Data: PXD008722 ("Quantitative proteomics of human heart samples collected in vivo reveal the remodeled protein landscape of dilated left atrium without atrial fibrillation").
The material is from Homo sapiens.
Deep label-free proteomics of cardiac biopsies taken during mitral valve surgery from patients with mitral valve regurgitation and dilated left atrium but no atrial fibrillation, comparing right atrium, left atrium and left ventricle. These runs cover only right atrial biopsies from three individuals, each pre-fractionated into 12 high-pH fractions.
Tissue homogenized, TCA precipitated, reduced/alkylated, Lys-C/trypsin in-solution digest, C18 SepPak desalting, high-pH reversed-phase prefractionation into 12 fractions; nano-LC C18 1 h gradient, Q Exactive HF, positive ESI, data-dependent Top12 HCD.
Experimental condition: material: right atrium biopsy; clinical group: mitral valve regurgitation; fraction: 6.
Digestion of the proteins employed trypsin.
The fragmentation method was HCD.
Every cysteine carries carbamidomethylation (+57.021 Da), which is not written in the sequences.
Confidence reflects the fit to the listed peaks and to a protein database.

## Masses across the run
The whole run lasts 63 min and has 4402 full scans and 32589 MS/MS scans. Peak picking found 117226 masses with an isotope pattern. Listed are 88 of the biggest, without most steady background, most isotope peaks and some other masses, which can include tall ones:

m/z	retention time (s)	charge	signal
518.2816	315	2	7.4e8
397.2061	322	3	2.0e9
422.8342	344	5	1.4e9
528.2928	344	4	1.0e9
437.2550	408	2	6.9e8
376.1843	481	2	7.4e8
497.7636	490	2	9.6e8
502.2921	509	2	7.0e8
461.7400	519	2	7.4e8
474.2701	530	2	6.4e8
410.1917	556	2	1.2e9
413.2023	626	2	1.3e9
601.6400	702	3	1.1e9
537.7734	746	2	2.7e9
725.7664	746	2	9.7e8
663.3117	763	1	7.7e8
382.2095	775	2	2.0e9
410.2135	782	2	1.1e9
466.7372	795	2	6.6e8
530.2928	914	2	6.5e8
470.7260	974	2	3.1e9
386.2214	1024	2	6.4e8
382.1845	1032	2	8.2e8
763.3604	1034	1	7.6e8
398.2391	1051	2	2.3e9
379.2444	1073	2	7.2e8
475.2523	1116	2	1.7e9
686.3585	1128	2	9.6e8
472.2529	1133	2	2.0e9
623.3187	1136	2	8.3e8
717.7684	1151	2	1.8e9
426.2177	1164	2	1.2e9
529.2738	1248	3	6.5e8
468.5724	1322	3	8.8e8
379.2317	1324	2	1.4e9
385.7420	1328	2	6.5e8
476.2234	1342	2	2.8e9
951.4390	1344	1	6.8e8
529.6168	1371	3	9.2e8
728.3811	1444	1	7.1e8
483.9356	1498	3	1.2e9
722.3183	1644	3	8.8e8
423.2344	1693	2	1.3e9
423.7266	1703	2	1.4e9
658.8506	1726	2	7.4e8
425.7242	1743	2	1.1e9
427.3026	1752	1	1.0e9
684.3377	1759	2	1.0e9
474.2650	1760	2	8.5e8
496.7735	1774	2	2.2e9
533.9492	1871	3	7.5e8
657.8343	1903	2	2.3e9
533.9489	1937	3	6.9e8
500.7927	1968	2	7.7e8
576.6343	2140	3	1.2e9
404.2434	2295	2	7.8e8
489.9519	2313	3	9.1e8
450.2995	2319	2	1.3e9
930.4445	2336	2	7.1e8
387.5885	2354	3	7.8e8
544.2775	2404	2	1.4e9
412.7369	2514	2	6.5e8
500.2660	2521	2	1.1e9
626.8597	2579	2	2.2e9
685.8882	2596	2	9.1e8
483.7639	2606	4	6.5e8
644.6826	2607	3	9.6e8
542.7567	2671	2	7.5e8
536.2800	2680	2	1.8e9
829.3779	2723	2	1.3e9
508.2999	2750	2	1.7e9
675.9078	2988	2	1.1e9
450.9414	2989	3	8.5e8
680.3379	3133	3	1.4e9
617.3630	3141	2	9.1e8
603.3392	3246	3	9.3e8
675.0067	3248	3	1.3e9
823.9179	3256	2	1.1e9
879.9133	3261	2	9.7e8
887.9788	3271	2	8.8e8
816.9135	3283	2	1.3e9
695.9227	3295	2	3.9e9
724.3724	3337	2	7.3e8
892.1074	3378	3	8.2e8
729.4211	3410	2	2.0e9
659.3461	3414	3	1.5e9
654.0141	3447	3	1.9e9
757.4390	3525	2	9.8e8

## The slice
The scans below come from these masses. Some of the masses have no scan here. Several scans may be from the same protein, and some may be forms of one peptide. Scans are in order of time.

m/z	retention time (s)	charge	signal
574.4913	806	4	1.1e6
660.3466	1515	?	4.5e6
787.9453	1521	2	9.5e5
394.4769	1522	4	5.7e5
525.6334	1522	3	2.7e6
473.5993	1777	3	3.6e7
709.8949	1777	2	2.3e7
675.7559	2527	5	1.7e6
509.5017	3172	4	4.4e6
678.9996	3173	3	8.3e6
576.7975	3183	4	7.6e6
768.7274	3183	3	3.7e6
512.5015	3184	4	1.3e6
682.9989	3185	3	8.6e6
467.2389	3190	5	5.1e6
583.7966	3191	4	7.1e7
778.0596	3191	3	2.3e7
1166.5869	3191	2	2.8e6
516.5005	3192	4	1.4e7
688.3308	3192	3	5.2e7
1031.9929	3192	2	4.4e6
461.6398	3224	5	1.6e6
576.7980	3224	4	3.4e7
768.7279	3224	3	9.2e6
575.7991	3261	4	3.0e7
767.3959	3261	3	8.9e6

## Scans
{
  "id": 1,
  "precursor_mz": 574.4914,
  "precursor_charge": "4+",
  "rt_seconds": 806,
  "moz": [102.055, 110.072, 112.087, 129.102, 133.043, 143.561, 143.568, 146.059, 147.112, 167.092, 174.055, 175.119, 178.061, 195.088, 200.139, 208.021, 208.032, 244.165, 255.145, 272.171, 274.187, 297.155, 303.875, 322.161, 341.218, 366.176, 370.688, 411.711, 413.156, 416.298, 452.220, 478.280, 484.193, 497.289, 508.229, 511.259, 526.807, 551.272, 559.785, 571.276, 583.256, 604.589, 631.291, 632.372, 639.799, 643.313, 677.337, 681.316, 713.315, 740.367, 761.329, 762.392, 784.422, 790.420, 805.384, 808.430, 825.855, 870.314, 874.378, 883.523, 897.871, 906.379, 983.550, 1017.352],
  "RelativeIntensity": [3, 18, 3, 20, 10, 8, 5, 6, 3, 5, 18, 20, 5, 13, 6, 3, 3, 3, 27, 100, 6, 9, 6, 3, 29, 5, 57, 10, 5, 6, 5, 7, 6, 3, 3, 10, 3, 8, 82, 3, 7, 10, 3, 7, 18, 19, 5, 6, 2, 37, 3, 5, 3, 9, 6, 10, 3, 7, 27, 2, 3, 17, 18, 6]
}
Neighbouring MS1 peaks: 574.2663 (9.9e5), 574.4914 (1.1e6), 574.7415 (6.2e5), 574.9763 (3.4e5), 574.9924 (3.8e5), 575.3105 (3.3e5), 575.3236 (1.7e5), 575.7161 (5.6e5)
Top hit: AW[+31.9898]GHPCEM[+15.9949]CPAQPHPCRR 0.35
Matched peaks: 559.785 [y(9)^2], 874.378 [y(14)-CH4SO^2], 175.119 [y(1)], 110.072 [immonium H], 639.799 [y(10)^2], 906.379 [y(14)^2], 133.043 [immonium C(cam)], 604.589 [y(14)^3], 511.259 [y(8)^2], 411.711 [y(6)^2], 297.155 [int. PAQ], 551.272 [y(9)-NH3^2], 870.314 [b(7)], 681.316 [y(11)-CH4SO^2], 805.384 [y(6)-NH3], 1017.352 [b(8)], 484.193 [b(4)], 413.156 [int. W[+31.9898]GH], 897.871 [y(14)-NH3^2], 631.291 [y(10)-NH3^2], 102.055 [immonium E], 571.276 [y(4)-NH3], 112.087 [immonium R-NH3], 713.315 [y(11)^2]

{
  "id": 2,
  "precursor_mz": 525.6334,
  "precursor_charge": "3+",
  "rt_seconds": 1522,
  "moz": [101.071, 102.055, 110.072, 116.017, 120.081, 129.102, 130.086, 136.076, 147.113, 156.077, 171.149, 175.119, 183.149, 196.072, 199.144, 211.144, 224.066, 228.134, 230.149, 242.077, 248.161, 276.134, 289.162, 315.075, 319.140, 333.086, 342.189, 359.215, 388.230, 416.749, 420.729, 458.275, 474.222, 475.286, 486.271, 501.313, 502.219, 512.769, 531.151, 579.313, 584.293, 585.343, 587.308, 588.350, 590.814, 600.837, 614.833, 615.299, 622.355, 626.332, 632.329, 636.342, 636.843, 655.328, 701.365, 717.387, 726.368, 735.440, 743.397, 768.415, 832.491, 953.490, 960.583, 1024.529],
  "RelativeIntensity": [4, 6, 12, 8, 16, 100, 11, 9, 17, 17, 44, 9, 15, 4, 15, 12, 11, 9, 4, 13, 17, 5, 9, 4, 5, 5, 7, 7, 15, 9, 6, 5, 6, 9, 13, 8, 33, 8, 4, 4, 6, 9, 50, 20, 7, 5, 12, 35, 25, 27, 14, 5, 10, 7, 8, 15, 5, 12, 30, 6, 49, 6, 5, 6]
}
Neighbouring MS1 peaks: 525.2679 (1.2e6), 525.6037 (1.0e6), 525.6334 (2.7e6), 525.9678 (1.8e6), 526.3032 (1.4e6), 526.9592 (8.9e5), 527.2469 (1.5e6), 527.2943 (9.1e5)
Top hit: RGQCIKPLFGAVTK 0.99
Matched peaks: 129.102 [y(1)-H2O], 587.308 [a(5)], 832.491 [y(8)], 615.299 [b(5)], 502.219 [b(4)], 743.397 [b(6)], 622.355 [y(6)], 147.113 [y(1)], 248.161 [y(2)], 120.081 [immonium F], 486.271 [int. PLFGA], 735.440 [y(7)], 614.833 [b(11)^2], 130.086 [y(1)-NH3], 416.749 [y(8)^2], 228.134 [int. GAV], 475.286 [y(5)], 585.343 [int. PLFGAV], 359.215 [y(7)-H2O^2], 342.189 [b(3)], 420.729 [b(7)^2], 474.222 [a(4)], 726.368 [b(6)-NH3], 960.583 [y(9)], 276.134 [int. FGA], 230.149 [y(2)-H2O], 579.313 [b(10)^2], 101.071 [immonium Q]

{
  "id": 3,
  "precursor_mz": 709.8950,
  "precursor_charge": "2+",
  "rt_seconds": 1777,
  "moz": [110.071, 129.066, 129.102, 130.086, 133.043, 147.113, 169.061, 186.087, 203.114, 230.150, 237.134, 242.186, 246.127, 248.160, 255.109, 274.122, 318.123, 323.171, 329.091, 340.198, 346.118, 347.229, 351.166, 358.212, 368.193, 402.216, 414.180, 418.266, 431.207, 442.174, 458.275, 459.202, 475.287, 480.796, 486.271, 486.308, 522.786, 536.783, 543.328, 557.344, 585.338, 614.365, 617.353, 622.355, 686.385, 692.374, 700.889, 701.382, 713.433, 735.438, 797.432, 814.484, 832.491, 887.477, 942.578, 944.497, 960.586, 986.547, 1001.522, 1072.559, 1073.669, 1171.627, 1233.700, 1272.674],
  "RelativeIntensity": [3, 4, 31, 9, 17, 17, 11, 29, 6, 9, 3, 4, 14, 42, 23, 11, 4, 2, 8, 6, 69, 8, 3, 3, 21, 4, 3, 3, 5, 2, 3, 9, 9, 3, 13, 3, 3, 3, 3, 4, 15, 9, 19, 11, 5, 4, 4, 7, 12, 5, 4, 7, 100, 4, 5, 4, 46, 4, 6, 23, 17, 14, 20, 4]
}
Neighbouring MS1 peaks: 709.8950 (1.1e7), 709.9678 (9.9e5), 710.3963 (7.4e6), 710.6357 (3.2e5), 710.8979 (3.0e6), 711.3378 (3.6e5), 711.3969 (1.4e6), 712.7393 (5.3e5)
Against scan 2, the neutral mass is about 156.10 Da lighter. Recurring here: scan 2's y(1), y(2), y(5), y(6), y(7), y(8) and y(9). Moved by the same mass, divided by the ion's charge: scan 2's b(3) to 186.087 (b(2) here), b(4) to 346.118 (b(3) here), b(5) to 459.202 (b(4) here), b(11)^2 to 536.783 (b(10)^2 here).
Top hit: GQCIKPLFGAVTK 0.99
Matched peaks: 832.491 [y(8)], 346.118 [b(3)], 960.586 [y(9)], 248.160 [y(2)], 129.102 [y(1)-H2O], 186.087 [b(2)], 1072.559 [b(10)], 1233.700 [y(11)], 617.353 [y(11)^2], 147.113 [y(1)], 1073.669 [y(10)], 133.043 [immonium C(cam)], 585.338 [int. PLFGAV], 246.127 [int. CI-CO], 1171.627 [b(11)], 486.271 [int. PLFGA], 622.355 [y(6)], 169.061 [b(2)-NH3], 274.122 [int. CI], 459.202 [b(4)], 475.287 [y(5)], 230.150 [y(2)-H2O], 130.086 [y(1)-NH3], 347.229 [y(3)], 329.091 [b(3)-NH3], 814.484 [y(8)-H2O], 701.382 [parent-NH3^2], 1001.522 [b(9)], 431.207 [a(4)], 942.578 [y(9)-H2O], 735.438 [y(7)], 318.123 [a(3)], 1272.674 [b(12)], 242.186 [int. IK], 797.432 [b(7)], 700.889 [parent-H2O^2], 944.497 [b(8)], 402.216 [int. CIK], 129.066 [int. GA], 480.796 [y(9)^2], 418.266 [y(4)], 358.212 [int. PLF], 536.783 [b(10)^2], 486.308 [int. KPLF], 442.174 [b(4)-NH3]

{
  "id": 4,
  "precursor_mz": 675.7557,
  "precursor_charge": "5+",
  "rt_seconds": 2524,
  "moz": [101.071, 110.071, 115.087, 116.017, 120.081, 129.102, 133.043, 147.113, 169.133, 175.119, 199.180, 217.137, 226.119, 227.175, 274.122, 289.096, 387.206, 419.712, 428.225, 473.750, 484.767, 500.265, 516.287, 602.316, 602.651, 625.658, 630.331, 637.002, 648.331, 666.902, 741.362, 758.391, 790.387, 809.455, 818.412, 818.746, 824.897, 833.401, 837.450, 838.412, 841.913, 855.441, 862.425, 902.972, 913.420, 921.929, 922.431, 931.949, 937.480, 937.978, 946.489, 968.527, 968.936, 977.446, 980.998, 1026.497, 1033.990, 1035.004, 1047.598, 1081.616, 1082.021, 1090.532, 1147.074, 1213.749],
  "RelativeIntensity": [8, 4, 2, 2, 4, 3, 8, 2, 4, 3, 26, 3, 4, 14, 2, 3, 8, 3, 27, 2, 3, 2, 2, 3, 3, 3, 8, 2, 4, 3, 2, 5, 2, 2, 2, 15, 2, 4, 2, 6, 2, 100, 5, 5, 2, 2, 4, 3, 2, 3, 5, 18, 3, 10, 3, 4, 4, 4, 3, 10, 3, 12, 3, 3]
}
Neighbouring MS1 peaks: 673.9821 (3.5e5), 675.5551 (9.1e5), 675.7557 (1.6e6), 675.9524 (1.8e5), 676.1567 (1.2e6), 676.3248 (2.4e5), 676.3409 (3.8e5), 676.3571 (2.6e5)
Top hit: IICILSHPIKNTNDANSCQIIIPQNQVNR with an M+1 precursor 0.99
Matched peaks: 855.441 [y(7)], 428.225 [y(7)^2], 199.180 [a(2)], 968.527 [y(8)], 227.175 [b(2)], 1090.532 [b(19)^2], 1081.616 [y(9)], 101.071 [immonium Q], 630.331 [y(5)], 133.043 [immonium C(cam)], 387.206 [b(3)], 838.412 [y(7)-NH3], 902.972 [b(16)^2], 758.391 [y(6)], 946.489 [b(17)^2], 1026.497 [b(18)^2], 226.119 [int. PQ], 110.071 [immonium H], 1047.598 [b(9)], 602.651 [b(16)^3 isotope], 419.712 [y(7)-NH3^2], 1082.021 [b(19)-NH3^2], 937.978 [b(17)-NH3^2], 175.119 [y(1)], 1147.074 [b(20)^2], 484.767 [y(8)^2], 289.096 [int. CQ], 602.316 [b(16)^3], 516.287 [y(4)], 937.480 [b(17)-H2O^2], 274.122 [int. IC], 741.362 [y(6)-NH3]

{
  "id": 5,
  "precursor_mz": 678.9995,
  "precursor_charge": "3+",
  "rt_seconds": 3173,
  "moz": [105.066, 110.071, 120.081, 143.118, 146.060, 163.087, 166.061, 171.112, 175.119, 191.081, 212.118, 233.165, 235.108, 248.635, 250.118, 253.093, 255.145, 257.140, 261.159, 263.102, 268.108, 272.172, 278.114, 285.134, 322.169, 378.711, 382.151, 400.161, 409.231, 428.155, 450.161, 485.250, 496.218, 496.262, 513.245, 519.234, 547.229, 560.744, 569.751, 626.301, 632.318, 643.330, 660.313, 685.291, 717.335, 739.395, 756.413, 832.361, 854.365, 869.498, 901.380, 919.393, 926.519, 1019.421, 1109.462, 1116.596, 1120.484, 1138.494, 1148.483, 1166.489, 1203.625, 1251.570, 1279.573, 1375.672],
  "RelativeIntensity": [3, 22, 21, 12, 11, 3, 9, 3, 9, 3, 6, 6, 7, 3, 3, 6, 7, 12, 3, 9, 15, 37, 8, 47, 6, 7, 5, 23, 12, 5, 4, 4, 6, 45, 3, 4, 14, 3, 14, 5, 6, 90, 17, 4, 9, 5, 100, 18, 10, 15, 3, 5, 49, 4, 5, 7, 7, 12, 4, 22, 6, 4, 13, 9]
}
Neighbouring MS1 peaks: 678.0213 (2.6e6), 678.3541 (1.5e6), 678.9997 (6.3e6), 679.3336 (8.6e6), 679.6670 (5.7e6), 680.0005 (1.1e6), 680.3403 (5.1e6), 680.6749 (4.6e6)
Top hit: FHDFLGDSW[+3.9949]GILFSHPR 0.90
Matched peaks: 756.413 [y(6)], 643.330 [y(5)], 926.519 [y(8)], 285.134 [b(2)], 496.262 [y(4)], 272.172 [y(2)], 400.161 [b(3)], 1166.489 [b(10)], 110.071 [immonium H], 120.081 [immonium F], 832.361 [b(7)], 660.313 [b(5)], 869.498 [y(7)], 547.229 [b(4)], 1279.573 [b(11)], 257.140 [a(2)], 409.231 [y(3)], 1138.494 [a(10)], 143.118 [int. LG-CO], 1375.672 [y(12)], 175.119 [y(1)], 717.335 [b(6)], 263.102 [int. DF], 278.114 [int. SW[+3.9949]], 235.108 [int. FS], 255.145 [y(2)-NH3], 378.711 [y(6)^2], 1116.596 [y(9)], 253.093 [int. HD], 233.165 [int. FL-CO], 322.169 [y(5)^2], 632.318 [a(5)], 1203.625 [y(10)], 1109.462 [b(9)], 626.301 [y(5)-NH3], 919.393 [b(8)], 382.151 [b(3)-H2O], 1251.570 [a(11)], 1148.483 [b(10)-H2O], 485.250 [int. LFSH], 450.161 [int. GDSW[+3.9949]], 519.234 [a(4)], 513.245 [int. HDFL], 261.159 [int. FL], 250.118 [int. SW[+3.9949]-CO], 901.380 [b(8)-H2O], 248.635 [y(4)^2], 171.112 [int. LG]

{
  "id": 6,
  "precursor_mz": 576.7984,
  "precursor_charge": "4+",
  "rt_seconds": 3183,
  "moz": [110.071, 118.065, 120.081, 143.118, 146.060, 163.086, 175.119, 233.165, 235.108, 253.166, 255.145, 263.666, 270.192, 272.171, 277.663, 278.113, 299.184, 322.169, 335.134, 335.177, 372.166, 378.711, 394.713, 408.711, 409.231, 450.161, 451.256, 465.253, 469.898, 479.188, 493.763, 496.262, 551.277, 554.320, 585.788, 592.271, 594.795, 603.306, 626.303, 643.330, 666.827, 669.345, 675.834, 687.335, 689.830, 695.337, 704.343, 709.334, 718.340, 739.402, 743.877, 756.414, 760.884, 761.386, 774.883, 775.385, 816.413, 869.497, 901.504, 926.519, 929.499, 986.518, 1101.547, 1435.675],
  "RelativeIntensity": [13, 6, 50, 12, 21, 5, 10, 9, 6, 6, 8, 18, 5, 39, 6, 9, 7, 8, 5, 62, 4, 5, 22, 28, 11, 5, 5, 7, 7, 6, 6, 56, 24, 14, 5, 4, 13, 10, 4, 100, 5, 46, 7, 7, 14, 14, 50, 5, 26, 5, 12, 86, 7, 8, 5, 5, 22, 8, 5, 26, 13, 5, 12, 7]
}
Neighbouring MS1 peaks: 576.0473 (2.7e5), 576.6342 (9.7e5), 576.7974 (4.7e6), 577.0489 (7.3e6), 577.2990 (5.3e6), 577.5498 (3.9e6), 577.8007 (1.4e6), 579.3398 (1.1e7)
Against scan 5, this peptide measures about 269.19 Da heavier. The peaks in common include that scan's y(3), y(4), y(5), y(5)^2, y(6), y(6)^2, y(7) and y(8). Moved by the same mass: scan 5's b(2) to 554.320 (b(4) here), b(3) to 669.345 (b(5) here), b(4) to 816.413 (b(6) here), b(5) to 929.499 (b(7) here), b(6) to 986.518 (b(8) here).
Top hit: IRFHDFLGDSW[+3.9949]GILFSHPR 0.90
Matched peaks: 643.330 [y(5)], 756.414 [y(6)], 335.177 [b(5)^2], 496.262 [y(4)], 120.081 [immonium F], 669.345 [b(5)], 272.171 [y(2)], 408.711 [b(6)^2], 926.519 [y(8)], 718.340 [b(12)^2], 551.277 [b(9)^2], 816.413 [b(6)], 689.830 [b(11)^2], 554.320 [b(4)], 929.499 [b(7)], 594.795 [b(10)^2], 110.071 [immonium H], 1101.547 [b(9)], 409.231 [y(3)], 175.119 [y(1)], 278.113 [int. SW[+3.9949]], 255.145 [y(2)-NH3], 869.497 [y(7)], 322.169 [y(5)^2], 465.253 [b(7)^2], 1435.675 [b(12)], 253.166 [b(2)-NH3], 493.763 [b(8)^2], 277.663 [b(4)^2], 235.108 [int. FS], 775.385 [b(13)^2 isotope], 335.134 [int. SW[+3.9949]G], 450.161 [int. GDSW[+3.9949]], 774.883 [b(13)^2], 270.192 [b(2)], 585.788 [b(10)-H2O^2], 378.711 [y(6)^2], 901.504 [a(7)], 986.518 [b(8)], 709.334 [b(12)-H2O^2], 626.303 [y(5)-NH3], 372.166 [int. FSH]

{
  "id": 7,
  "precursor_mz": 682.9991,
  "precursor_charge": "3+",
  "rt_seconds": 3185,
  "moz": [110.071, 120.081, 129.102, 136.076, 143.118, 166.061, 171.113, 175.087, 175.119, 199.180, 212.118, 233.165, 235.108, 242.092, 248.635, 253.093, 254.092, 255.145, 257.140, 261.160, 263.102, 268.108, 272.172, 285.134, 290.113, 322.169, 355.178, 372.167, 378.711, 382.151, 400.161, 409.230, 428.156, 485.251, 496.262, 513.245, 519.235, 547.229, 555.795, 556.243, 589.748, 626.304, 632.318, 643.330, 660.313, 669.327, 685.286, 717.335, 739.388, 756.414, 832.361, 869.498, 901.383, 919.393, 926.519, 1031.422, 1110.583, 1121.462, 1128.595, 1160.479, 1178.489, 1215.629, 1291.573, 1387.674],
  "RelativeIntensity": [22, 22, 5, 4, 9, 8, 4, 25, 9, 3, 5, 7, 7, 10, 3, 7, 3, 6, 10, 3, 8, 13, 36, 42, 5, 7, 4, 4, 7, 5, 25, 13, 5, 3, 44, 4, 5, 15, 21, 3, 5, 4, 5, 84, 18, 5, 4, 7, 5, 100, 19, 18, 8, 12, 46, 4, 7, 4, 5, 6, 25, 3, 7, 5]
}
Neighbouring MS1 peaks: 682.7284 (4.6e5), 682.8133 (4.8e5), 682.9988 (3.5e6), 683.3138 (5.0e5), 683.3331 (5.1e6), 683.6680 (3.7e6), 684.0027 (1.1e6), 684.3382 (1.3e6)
Against scan 5, the neutral mass is about 12.00 Da heavier. Shared peaks include that scan's y(4), y(4)^2, y(5), y(5)^2, y(6), y(6)^2, y(7) and y(8). Moved by the same mass: that scan's b(9) to 1121.462, b(10) to 1178.489, b(11) to 1291.573, y(9) to 1128.595, y(10) to 1215.629.
Top hit: FHDFLGDSW[+15.9949]GILFSHPR 0.90
Matched peaks: 756.414 [y(6)], 643.330 [y(5)], 926.519 [y(8)], 496.262 [y(4)], 285.134 [b(2)], 272.172 [y(2)], 400.161 [b(3)], 1178.489 [b(10)], 120.081 [immonium F], 110.071 [immonium H], 555.795 [y(9)-H2O^2], 832.361 [b(7)], 660.313 [b(5)], 869.498 [y(7)], 547.229 [b(4)], 409.230 [y(3)], 919.393 [b(8)], 257.140 [a(2)], 143.118 [int. LG-CO], 175.119 [y(1)], 901.383 [b(8)-H2O], 263.102 [int. DF], 717.335 [b(6)], 235.108 [int. FS], 1291.573 [b(11)], 233.165 [int. FL-CO], 378.711 [y(6)^2], 253.093 [int. HD], 1110.583 [y(9)-H2O], 322.169 [y(5)^2], 255.145 [y(2)-NH3], 1160.479 [b(10)-H2O], 632.318 [a(5)], 290.113 [int. SW[+15.9949]], 589.748 [b(10)^2], 519.235 [a(4)], 1387.674 [y(12)], 382.151 [b(3)-H2O], 1128.595 [y(9)], 739.388 [y(6)-NH3], 513.245 [int. HDFL], 372.167 [a(3)], 1121.462 [b(9)], 626.304 [y(5)-NH3], 171.113 [int. LG], 1215.629 [y(10)], 261.160 [int. FL], 248.635 [y(4)^2], 485.251 [int. LFSH]

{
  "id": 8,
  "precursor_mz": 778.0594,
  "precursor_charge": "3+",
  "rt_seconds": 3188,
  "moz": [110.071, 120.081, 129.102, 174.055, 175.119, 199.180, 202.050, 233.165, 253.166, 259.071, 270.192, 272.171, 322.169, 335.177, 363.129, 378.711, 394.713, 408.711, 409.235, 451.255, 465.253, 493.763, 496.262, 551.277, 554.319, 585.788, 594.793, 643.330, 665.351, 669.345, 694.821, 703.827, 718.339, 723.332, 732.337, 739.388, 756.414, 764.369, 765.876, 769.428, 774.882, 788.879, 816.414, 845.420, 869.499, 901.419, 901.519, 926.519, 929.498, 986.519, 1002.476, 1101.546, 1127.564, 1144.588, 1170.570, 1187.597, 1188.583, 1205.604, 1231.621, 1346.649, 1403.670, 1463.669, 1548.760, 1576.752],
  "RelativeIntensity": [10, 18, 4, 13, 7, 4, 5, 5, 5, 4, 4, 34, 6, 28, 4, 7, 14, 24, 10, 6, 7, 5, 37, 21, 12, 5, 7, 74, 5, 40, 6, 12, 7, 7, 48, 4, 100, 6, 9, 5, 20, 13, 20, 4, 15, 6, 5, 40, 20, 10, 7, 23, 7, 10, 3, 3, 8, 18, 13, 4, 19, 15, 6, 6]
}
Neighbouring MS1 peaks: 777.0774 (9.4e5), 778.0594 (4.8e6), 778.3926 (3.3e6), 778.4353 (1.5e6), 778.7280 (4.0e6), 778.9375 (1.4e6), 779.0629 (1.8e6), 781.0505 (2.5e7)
Relative to scan 6, this peptide measures about 27.99 Da heavier. Recurring here: scan 6's y(3), y(4), y(5), y(5)^2, y(6), y(6)^2, y(7) and y(8). Moved by the same mass, divided by the ion's charge: that scan's b(11)^2 to 703.827, b(12) to 1463.669, b(12)^2 to 732.337, b(13)^2 to 788.879.
Top hit: IRFHDFLGDSW[+31.9898]GILFSHPR 0.90
Matched peaks: 756.414 [y(6)], 643.330 [y(5)], 732.337 [b(12)^2], 926.519 [y(8)], 669.345 [b(5)], 496.262 [y(4)], 272.171 [y(2)], 335.177 [b(5)^2], 408.711 [b(6)^2], 1101.546 [b(9)], 551.277 [b(9)^2], 929.498 [b(7)], 816.414 [b(6)], 1403.670 [y(12)], 120.081 [immonium F], 869.499 [y(7)], 1463.669 [b(12)], 788.879 [b(13)^2], 1231.621 [y(10)], 554.319 [b(4)], 703.827 [b(11)^2], 409.235 [y(3)], 110.071 [immonium H], 1144.588 [y(9)], 986.519 [b(8)], 1188.583 [b(10)], 723.332 [b(12)-H2O^2], 594.793 [b(10)^2], 465.253 [b(7)^2], 175.119 [y(1)], 378.711 [y(6)^2], 1127.564 [y(9)-NH3], 694.821 [b(11)-H2O^2], 322.169 [y(5)^2], 1548.760 [a(13)], 1576.752 [b(13)], 253.166 [b(2)-NH3], 493.763 [b(8)^2], 585.788 [b(10)-H2O^2], 1346.649 [y(11)], 845.420 [b(14)^2], 270.192 [b(2)], 739.388 [y(6)-NH3], 363.129 [int. SW[+31.9898]G], 1170.570 [b(10)-H2O]

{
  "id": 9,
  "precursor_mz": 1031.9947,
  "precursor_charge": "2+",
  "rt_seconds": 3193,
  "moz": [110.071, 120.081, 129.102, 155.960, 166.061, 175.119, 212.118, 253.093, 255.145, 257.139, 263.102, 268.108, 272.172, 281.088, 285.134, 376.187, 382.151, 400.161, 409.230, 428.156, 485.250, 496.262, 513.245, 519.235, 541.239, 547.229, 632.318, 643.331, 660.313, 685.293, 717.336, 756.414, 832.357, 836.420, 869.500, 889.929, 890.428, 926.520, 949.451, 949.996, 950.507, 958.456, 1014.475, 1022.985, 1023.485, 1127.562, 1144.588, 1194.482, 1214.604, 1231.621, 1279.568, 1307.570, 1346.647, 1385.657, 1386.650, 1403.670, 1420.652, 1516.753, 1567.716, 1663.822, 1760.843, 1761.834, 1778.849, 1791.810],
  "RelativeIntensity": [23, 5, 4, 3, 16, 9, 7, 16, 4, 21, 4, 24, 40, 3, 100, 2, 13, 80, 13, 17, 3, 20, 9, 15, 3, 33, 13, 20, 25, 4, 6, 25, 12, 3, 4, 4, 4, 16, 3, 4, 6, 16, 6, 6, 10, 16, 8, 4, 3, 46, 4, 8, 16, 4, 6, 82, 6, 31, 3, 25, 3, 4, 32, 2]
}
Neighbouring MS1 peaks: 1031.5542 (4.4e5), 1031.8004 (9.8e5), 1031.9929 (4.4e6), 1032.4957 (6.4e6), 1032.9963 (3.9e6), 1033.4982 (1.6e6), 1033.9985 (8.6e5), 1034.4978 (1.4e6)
Compared with scan 8, the neutral mass is about 269.18 Da lighter. The peaks in common include that scan's y(5), y(6), y(7), y(8), y(9), y(10), y(11) and y(12). Shifted by that mass: that scan's b(4) to 285.134 (b(2) here), b(5) to 400.161 (b(3) here), b(6) to 547.229 (b(4) here), b(7) to 660.313 (b(5) here), b(8) to 717.336 (b(6) here).
Top hit: FHDFLGDSW[+31.9898]GILFSHPR 0.90
Matched peaks: 285.134 [b(2)], 1403.670 [y(12)], 400.161 [b(3)], 1231.621 [y(10)], 272.172 [y(2)], 547.229 [b(4)], 1778.849 [y(15)], 1516.753 [y(13)], 1663.822 [y(14)], 660.313 [b(5)], 756.414 [y(6)], 110.071 [immonium H], 257.139 [a(2)], 643.331 [y(5)], 496.262 [y(4)], 1127.562 [y(9)-NH3], 253.093 [int. HD], 1346.647 [y(11)], 926.520 [y(8)], 958.456 [y(16)^2], 519.235 [a(4)], 382.151 [b(3)-H2O], 409.230 [y(3)], 632.318 [a(5)], 832.357 [b(7)], 1023.485 [parent-NH3^2], 175.119 [y(1)], 513.245 [int. HDFL], 1307.570 [b(11)], 1144.588 [y(9)], 1386.650 [y(12)-NH3], 1022.985 [parent-H2O^2], 717.336 [b(6)], 1420.652 [b(12)], 120.081 [immonium F], 890.428 [y(15)^2 isotope], 869.500 [y(7)], 1194.482 [b(10)], 1385.657 [y(12)-H2O], 1761.834 [y(15)-NH3], 263.102 [int. DF], 889.929 [y(15)^2], 255.145 [y(2)-NH3], 1279.568 [a(11)], 949.451 [y(16)-H2O^2], 1567.716 [b(13)], 485.250 [int. LFSH], 1214.604 [y(10)-NH3], 1760.843 [y(15)-H2O], 1791.810 [b(15)], 376.187 [int. DFL]

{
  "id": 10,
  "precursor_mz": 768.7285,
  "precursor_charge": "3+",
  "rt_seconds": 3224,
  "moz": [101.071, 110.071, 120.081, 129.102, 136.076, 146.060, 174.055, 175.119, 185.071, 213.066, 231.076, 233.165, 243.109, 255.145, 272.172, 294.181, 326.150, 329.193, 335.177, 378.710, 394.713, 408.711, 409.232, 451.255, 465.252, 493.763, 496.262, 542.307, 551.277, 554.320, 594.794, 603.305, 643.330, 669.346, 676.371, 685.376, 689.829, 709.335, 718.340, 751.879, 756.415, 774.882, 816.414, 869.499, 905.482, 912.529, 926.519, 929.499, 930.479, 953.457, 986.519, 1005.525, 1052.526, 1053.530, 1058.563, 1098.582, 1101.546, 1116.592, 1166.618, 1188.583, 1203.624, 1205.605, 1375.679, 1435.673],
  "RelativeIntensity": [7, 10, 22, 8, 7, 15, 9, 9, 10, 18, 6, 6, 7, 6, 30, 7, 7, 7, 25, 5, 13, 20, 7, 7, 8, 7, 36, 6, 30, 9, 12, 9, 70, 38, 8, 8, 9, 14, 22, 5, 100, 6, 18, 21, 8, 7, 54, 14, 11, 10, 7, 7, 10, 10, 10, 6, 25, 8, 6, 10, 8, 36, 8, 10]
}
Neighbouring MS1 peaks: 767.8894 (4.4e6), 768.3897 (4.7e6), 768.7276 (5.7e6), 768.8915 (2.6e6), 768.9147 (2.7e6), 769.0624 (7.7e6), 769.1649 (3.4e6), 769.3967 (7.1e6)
The same neutral mass as scan 6, in a different charge state. Shared peaks include scan 6's y(2), y(3), y(4), y(5), y(6), y(6)^2, y(7) and y(8).
Top hit: IRFHDFLGDSW[+3.9949]GILFSHPR 0.90
Matched peaks: 756.415 [y(6)], 643.330 [y(5)], 926.519 [y(8)], 669.346 [b(5)], 496.262 [y(4)], 272.172 [y(2)], 551.277 [b(9)^2], 1101.546 [b(9)], 335.177 [b(5)^2], 718.340 [b(12)^2], 120.081 [immonium F], 869.499 [y(7)], 408.711 [b(6)^2], 816.414 [b(6)], 929.499 [b(7)], 709.335 [b(12)-H2O^2], 594.794 [b(10)^2], 1188.583 [b(10)], 110.071 [immonium H], 1435.673 [b(12)], 554.320 [b(4)], 175.119 [y(1)], 689.829 [b(11)^2], 1116.592 [y(9)], 465.252 [b(7)^2], 1203.624 [y(10)], 1375.679 [y(12)], 986.519 [b(8)], 409.232 [y(3)], 493.763 [b(8)^2], 1098.582 [y(9)-H2O], 774.882 [b(13)^2], 255.145 [y(2)-NH3], 378.710 [y(6)^2]

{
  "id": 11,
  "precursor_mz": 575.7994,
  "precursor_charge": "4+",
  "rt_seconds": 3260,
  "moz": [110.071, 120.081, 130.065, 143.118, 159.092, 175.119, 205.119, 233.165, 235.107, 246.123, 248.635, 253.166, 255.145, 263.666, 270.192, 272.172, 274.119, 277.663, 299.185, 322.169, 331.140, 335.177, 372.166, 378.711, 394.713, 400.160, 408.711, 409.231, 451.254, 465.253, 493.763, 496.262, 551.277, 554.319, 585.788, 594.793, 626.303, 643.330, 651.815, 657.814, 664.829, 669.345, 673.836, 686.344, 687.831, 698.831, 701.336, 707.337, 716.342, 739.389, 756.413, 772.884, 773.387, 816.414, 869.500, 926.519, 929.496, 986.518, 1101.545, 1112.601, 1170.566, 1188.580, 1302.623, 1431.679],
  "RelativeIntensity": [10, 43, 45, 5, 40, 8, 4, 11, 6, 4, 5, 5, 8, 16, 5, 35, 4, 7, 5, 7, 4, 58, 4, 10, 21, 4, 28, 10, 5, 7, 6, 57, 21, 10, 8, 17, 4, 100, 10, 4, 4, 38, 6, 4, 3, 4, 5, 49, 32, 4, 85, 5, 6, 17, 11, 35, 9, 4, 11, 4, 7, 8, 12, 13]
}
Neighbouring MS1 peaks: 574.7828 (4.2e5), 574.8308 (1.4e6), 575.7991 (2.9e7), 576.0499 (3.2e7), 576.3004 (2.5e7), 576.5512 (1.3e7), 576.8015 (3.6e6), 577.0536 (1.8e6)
Compared with scan 10, the neutral mass is about 4.00 Da lighter. Shared peaks include that scan's y(2), y(3), y(4), y(5), y(6), y(6)^2, y(7) and y(8). Moved by the same mass, divided by the ion's charge: scan 10's b(11)^2 to 687.831, b(12) to 1431.679, b(12)^2 to 716.342, b(13)^2 to 772.884, y(9) to 1112.601.
Top hit: IRFHDFLGDSWGILFSHPR 0.99
Matched peaks: 643.330 [y(5)], 756.413 [y(6)], 335.177 [b(5)^2], 496.262 [y(4)], 707.337 [b(12)-H2O^2], 120.081 [immonium F], 159.092 [immonium W], 669.345 [b(5)], 272.172 [y(2)], 926.519 [y(8)], 716.342 [b(12)^2], 408.711 [b(6)^2], 551.277 [b(9)^2], 594.793 [b(10)^2], 816.414 [b(6)], 1431.679 [b(12)], 1101.545 [b(9)], 869.500 [y(7)], 554.319 [b(4)], 110.071 [immonium H], 378.711 [y(6)^2], 409.231 [y(3)], 929.496 [b(7)], 175.119 [y(1)], 1188.580 [b(10)], 585.788 [b(10)-H2O^2], 255.145 [y(2)-NH3], 1170.566 [b(10)-H2O], 465.253 [b(7)^2], 277.663 [b(4)^2], 322.169 [y(5)^2], 235.107 [int. FS], 493.763 [b(8)^2], 773.387 [b(13)^2 isotope], 253.166 [b(2)-NH3], 772.884 [b(13)^2], 270.192 [b(2)], 248.635 [y(4)^2], 626.303 [y(5)-NH3], 274.119 [int. SW], 686.344 [y(12)^2], 246.123 [int. SW-CO], 400.160 [int. FHD], 205.119 [y(3)^2], 372.166 [int. FSH], 331.140 [int. SWG], 986.518 [b(8)], 1112.601 [y(9)], 739.389 [y(6)-NH3], 687.831 [b(11)^2]

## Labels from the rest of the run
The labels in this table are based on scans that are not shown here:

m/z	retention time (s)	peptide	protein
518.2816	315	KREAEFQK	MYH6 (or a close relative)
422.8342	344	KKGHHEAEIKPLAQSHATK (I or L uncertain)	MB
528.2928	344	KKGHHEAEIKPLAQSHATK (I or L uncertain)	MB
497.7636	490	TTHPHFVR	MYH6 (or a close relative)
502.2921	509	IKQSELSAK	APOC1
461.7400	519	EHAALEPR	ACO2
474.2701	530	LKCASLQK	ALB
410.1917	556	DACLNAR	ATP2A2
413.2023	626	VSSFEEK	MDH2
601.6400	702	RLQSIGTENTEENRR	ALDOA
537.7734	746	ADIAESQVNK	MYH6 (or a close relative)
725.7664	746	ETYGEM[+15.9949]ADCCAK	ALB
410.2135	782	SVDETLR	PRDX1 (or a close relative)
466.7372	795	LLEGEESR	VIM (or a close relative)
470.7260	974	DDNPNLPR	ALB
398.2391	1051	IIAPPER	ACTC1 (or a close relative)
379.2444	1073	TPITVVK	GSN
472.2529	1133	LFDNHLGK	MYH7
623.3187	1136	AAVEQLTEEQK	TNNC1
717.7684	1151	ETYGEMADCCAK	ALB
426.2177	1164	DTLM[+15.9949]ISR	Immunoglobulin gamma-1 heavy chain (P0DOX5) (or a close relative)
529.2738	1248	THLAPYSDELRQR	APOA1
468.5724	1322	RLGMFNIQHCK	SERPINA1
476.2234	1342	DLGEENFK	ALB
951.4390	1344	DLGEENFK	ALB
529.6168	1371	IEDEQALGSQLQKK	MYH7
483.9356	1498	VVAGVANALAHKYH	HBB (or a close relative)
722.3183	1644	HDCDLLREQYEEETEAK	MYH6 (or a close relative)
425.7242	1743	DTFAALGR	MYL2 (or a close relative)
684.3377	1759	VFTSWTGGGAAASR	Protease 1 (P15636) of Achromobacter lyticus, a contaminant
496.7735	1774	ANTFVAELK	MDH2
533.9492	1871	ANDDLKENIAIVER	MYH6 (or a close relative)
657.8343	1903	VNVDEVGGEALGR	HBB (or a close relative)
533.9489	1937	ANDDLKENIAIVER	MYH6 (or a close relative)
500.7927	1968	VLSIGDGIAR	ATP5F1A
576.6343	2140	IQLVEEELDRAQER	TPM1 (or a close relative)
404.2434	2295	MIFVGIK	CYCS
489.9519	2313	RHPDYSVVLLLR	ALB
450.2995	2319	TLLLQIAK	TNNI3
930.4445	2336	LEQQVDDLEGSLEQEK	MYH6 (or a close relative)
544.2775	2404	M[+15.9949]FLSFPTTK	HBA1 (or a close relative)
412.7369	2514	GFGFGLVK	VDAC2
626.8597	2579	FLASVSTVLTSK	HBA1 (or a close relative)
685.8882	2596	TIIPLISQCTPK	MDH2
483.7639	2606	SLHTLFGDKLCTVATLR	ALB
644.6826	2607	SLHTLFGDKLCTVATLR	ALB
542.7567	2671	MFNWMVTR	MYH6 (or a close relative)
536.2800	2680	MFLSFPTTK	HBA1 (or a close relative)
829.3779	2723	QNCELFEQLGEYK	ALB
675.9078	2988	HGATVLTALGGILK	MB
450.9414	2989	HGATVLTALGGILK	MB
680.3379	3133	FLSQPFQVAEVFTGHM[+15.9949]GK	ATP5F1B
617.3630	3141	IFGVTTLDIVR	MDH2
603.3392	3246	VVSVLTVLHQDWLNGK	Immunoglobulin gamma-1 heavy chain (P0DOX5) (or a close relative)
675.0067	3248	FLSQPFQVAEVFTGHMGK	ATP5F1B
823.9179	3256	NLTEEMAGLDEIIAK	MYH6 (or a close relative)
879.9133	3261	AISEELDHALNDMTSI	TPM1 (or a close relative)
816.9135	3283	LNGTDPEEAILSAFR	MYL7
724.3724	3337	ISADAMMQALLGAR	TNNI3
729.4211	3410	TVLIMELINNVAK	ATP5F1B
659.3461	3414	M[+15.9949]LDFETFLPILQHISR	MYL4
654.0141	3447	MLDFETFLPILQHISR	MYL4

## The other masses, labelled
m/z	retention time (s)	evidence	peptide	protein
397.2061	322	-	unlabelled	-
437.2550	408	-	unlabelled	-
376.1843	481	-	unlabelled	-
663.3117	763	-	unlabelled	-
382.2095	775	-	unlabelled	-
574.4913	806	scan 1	AW[+31.9898]GHPCEM[+15.9949]CPAQPHPCRR (only a guess)	FBN1, if the peptide is right
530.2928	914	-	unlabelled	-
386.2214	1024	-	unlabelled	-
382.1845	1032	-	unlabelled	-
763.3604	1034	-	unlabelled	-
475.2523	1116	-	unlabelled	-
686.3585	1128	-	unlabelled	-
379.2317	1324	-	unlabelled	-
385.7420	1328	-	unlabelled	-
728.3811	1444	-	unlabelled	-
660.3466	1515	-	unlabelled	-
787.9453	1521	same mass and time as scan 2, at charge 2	RGQCIKPLFGAVTK	FBN1
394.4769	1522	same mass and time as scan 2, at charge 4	RGQCIKPLFGAVTK	FBN1
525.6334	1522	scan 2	RGQCIKPLFGAVTK	FBN1
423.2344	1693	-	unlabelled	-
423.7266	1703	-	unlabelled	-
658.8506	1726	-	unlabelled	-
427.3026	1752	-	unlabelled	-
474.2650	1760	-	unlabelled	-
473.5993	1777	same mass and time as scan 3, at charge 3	GQCIKPLFGAVTK	FBN1
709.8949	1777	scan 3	GQCIKPLFGAVTK	FBN1
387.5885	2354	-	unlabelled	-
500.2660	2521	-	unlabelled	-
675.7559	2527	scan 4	IICILSHPIKNTNDANSCQIIIPQNQVNR with an M+1 precursor	GDI1
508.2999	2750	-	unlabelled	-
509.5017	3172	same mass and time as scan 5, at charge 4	FHDFLGDSW[+3.9949]GILFSHPR	PRDX6
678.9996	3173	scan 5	FHDFLGDSW[+3.9949]GILFSHPR	PRDX6
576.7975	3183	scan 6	IRFHDFLGDSW[+3.9949]GILFSHPR	PRDX6
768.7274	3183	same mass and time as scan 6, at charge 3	IRFHDFLGDSW[+3.9949]GILFSHPR	PRDX6
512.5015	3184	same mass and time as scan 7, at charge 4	FHDFLGDSW[+15.9949]GILFSHPR	PRDX6
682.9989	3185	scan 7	FHDFLGDSW[+15.9949]GILFSHPR	PRDX6
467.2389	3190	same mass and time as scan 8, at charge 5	IRFHDFLGDSW[+31.9898]GILFSHPR	PRDX6
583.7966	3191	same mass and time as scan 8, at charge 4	IRFHDFLGDSW[+31.9898]GILFSHPR	PRDX6
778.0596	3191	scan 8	IRFHDFLGDSW[+31.9898]GILFSHPR	PRDX6
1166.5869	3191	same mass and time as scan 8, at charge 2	IRFHDFLGDSW[+31.9898]GILFSHPR	PRDX6
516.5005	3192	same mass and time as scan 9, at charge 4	FHDFLGDSW[+31.9898]GILFSHPR	PRDX6
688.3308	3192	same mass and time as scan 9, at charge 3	FHDFLGDSW[+31.9898]GILFSHPR	PRDX6
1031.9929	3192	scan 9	FHDFLGDSW[+31.9898]GILFSHPR	PRDX6
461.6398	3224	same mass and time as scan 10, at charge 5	IRFHDFLGDSW[+3.9949]GILFSHPR	PRDX6
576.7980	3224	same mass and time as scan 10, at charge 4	IRFHDFLGDSW[+3.9949]GILFSHPR	PRDX6
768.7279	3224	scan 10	IRFHDFLGDSW[+3.9949]GILFSHPR	PRDX6
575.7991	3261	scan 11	IRFHDFLGDSWGILFSHPR	PRDX6
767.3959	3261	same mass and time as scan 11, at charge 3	IRFHDFLGDSWGILFSHPR	PRDX6
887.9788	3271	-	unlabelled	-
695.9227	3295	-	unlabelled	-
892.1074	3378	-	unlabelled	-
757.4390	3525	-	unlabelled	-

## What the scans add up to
- Scans 2 and 3: 2 peptides of Fibrillin-1 (FBN1, P35555). These scans cover residues 667-680 of its 2871 residues. Scan 1 may belong here too.
- Scans 5, 6, 7, 8, 9, 10 and 11: 2 peptides of Peroxiredoxin-6 (PRDX6, P30041). These scans cover residues 23-41 of its 224 residues.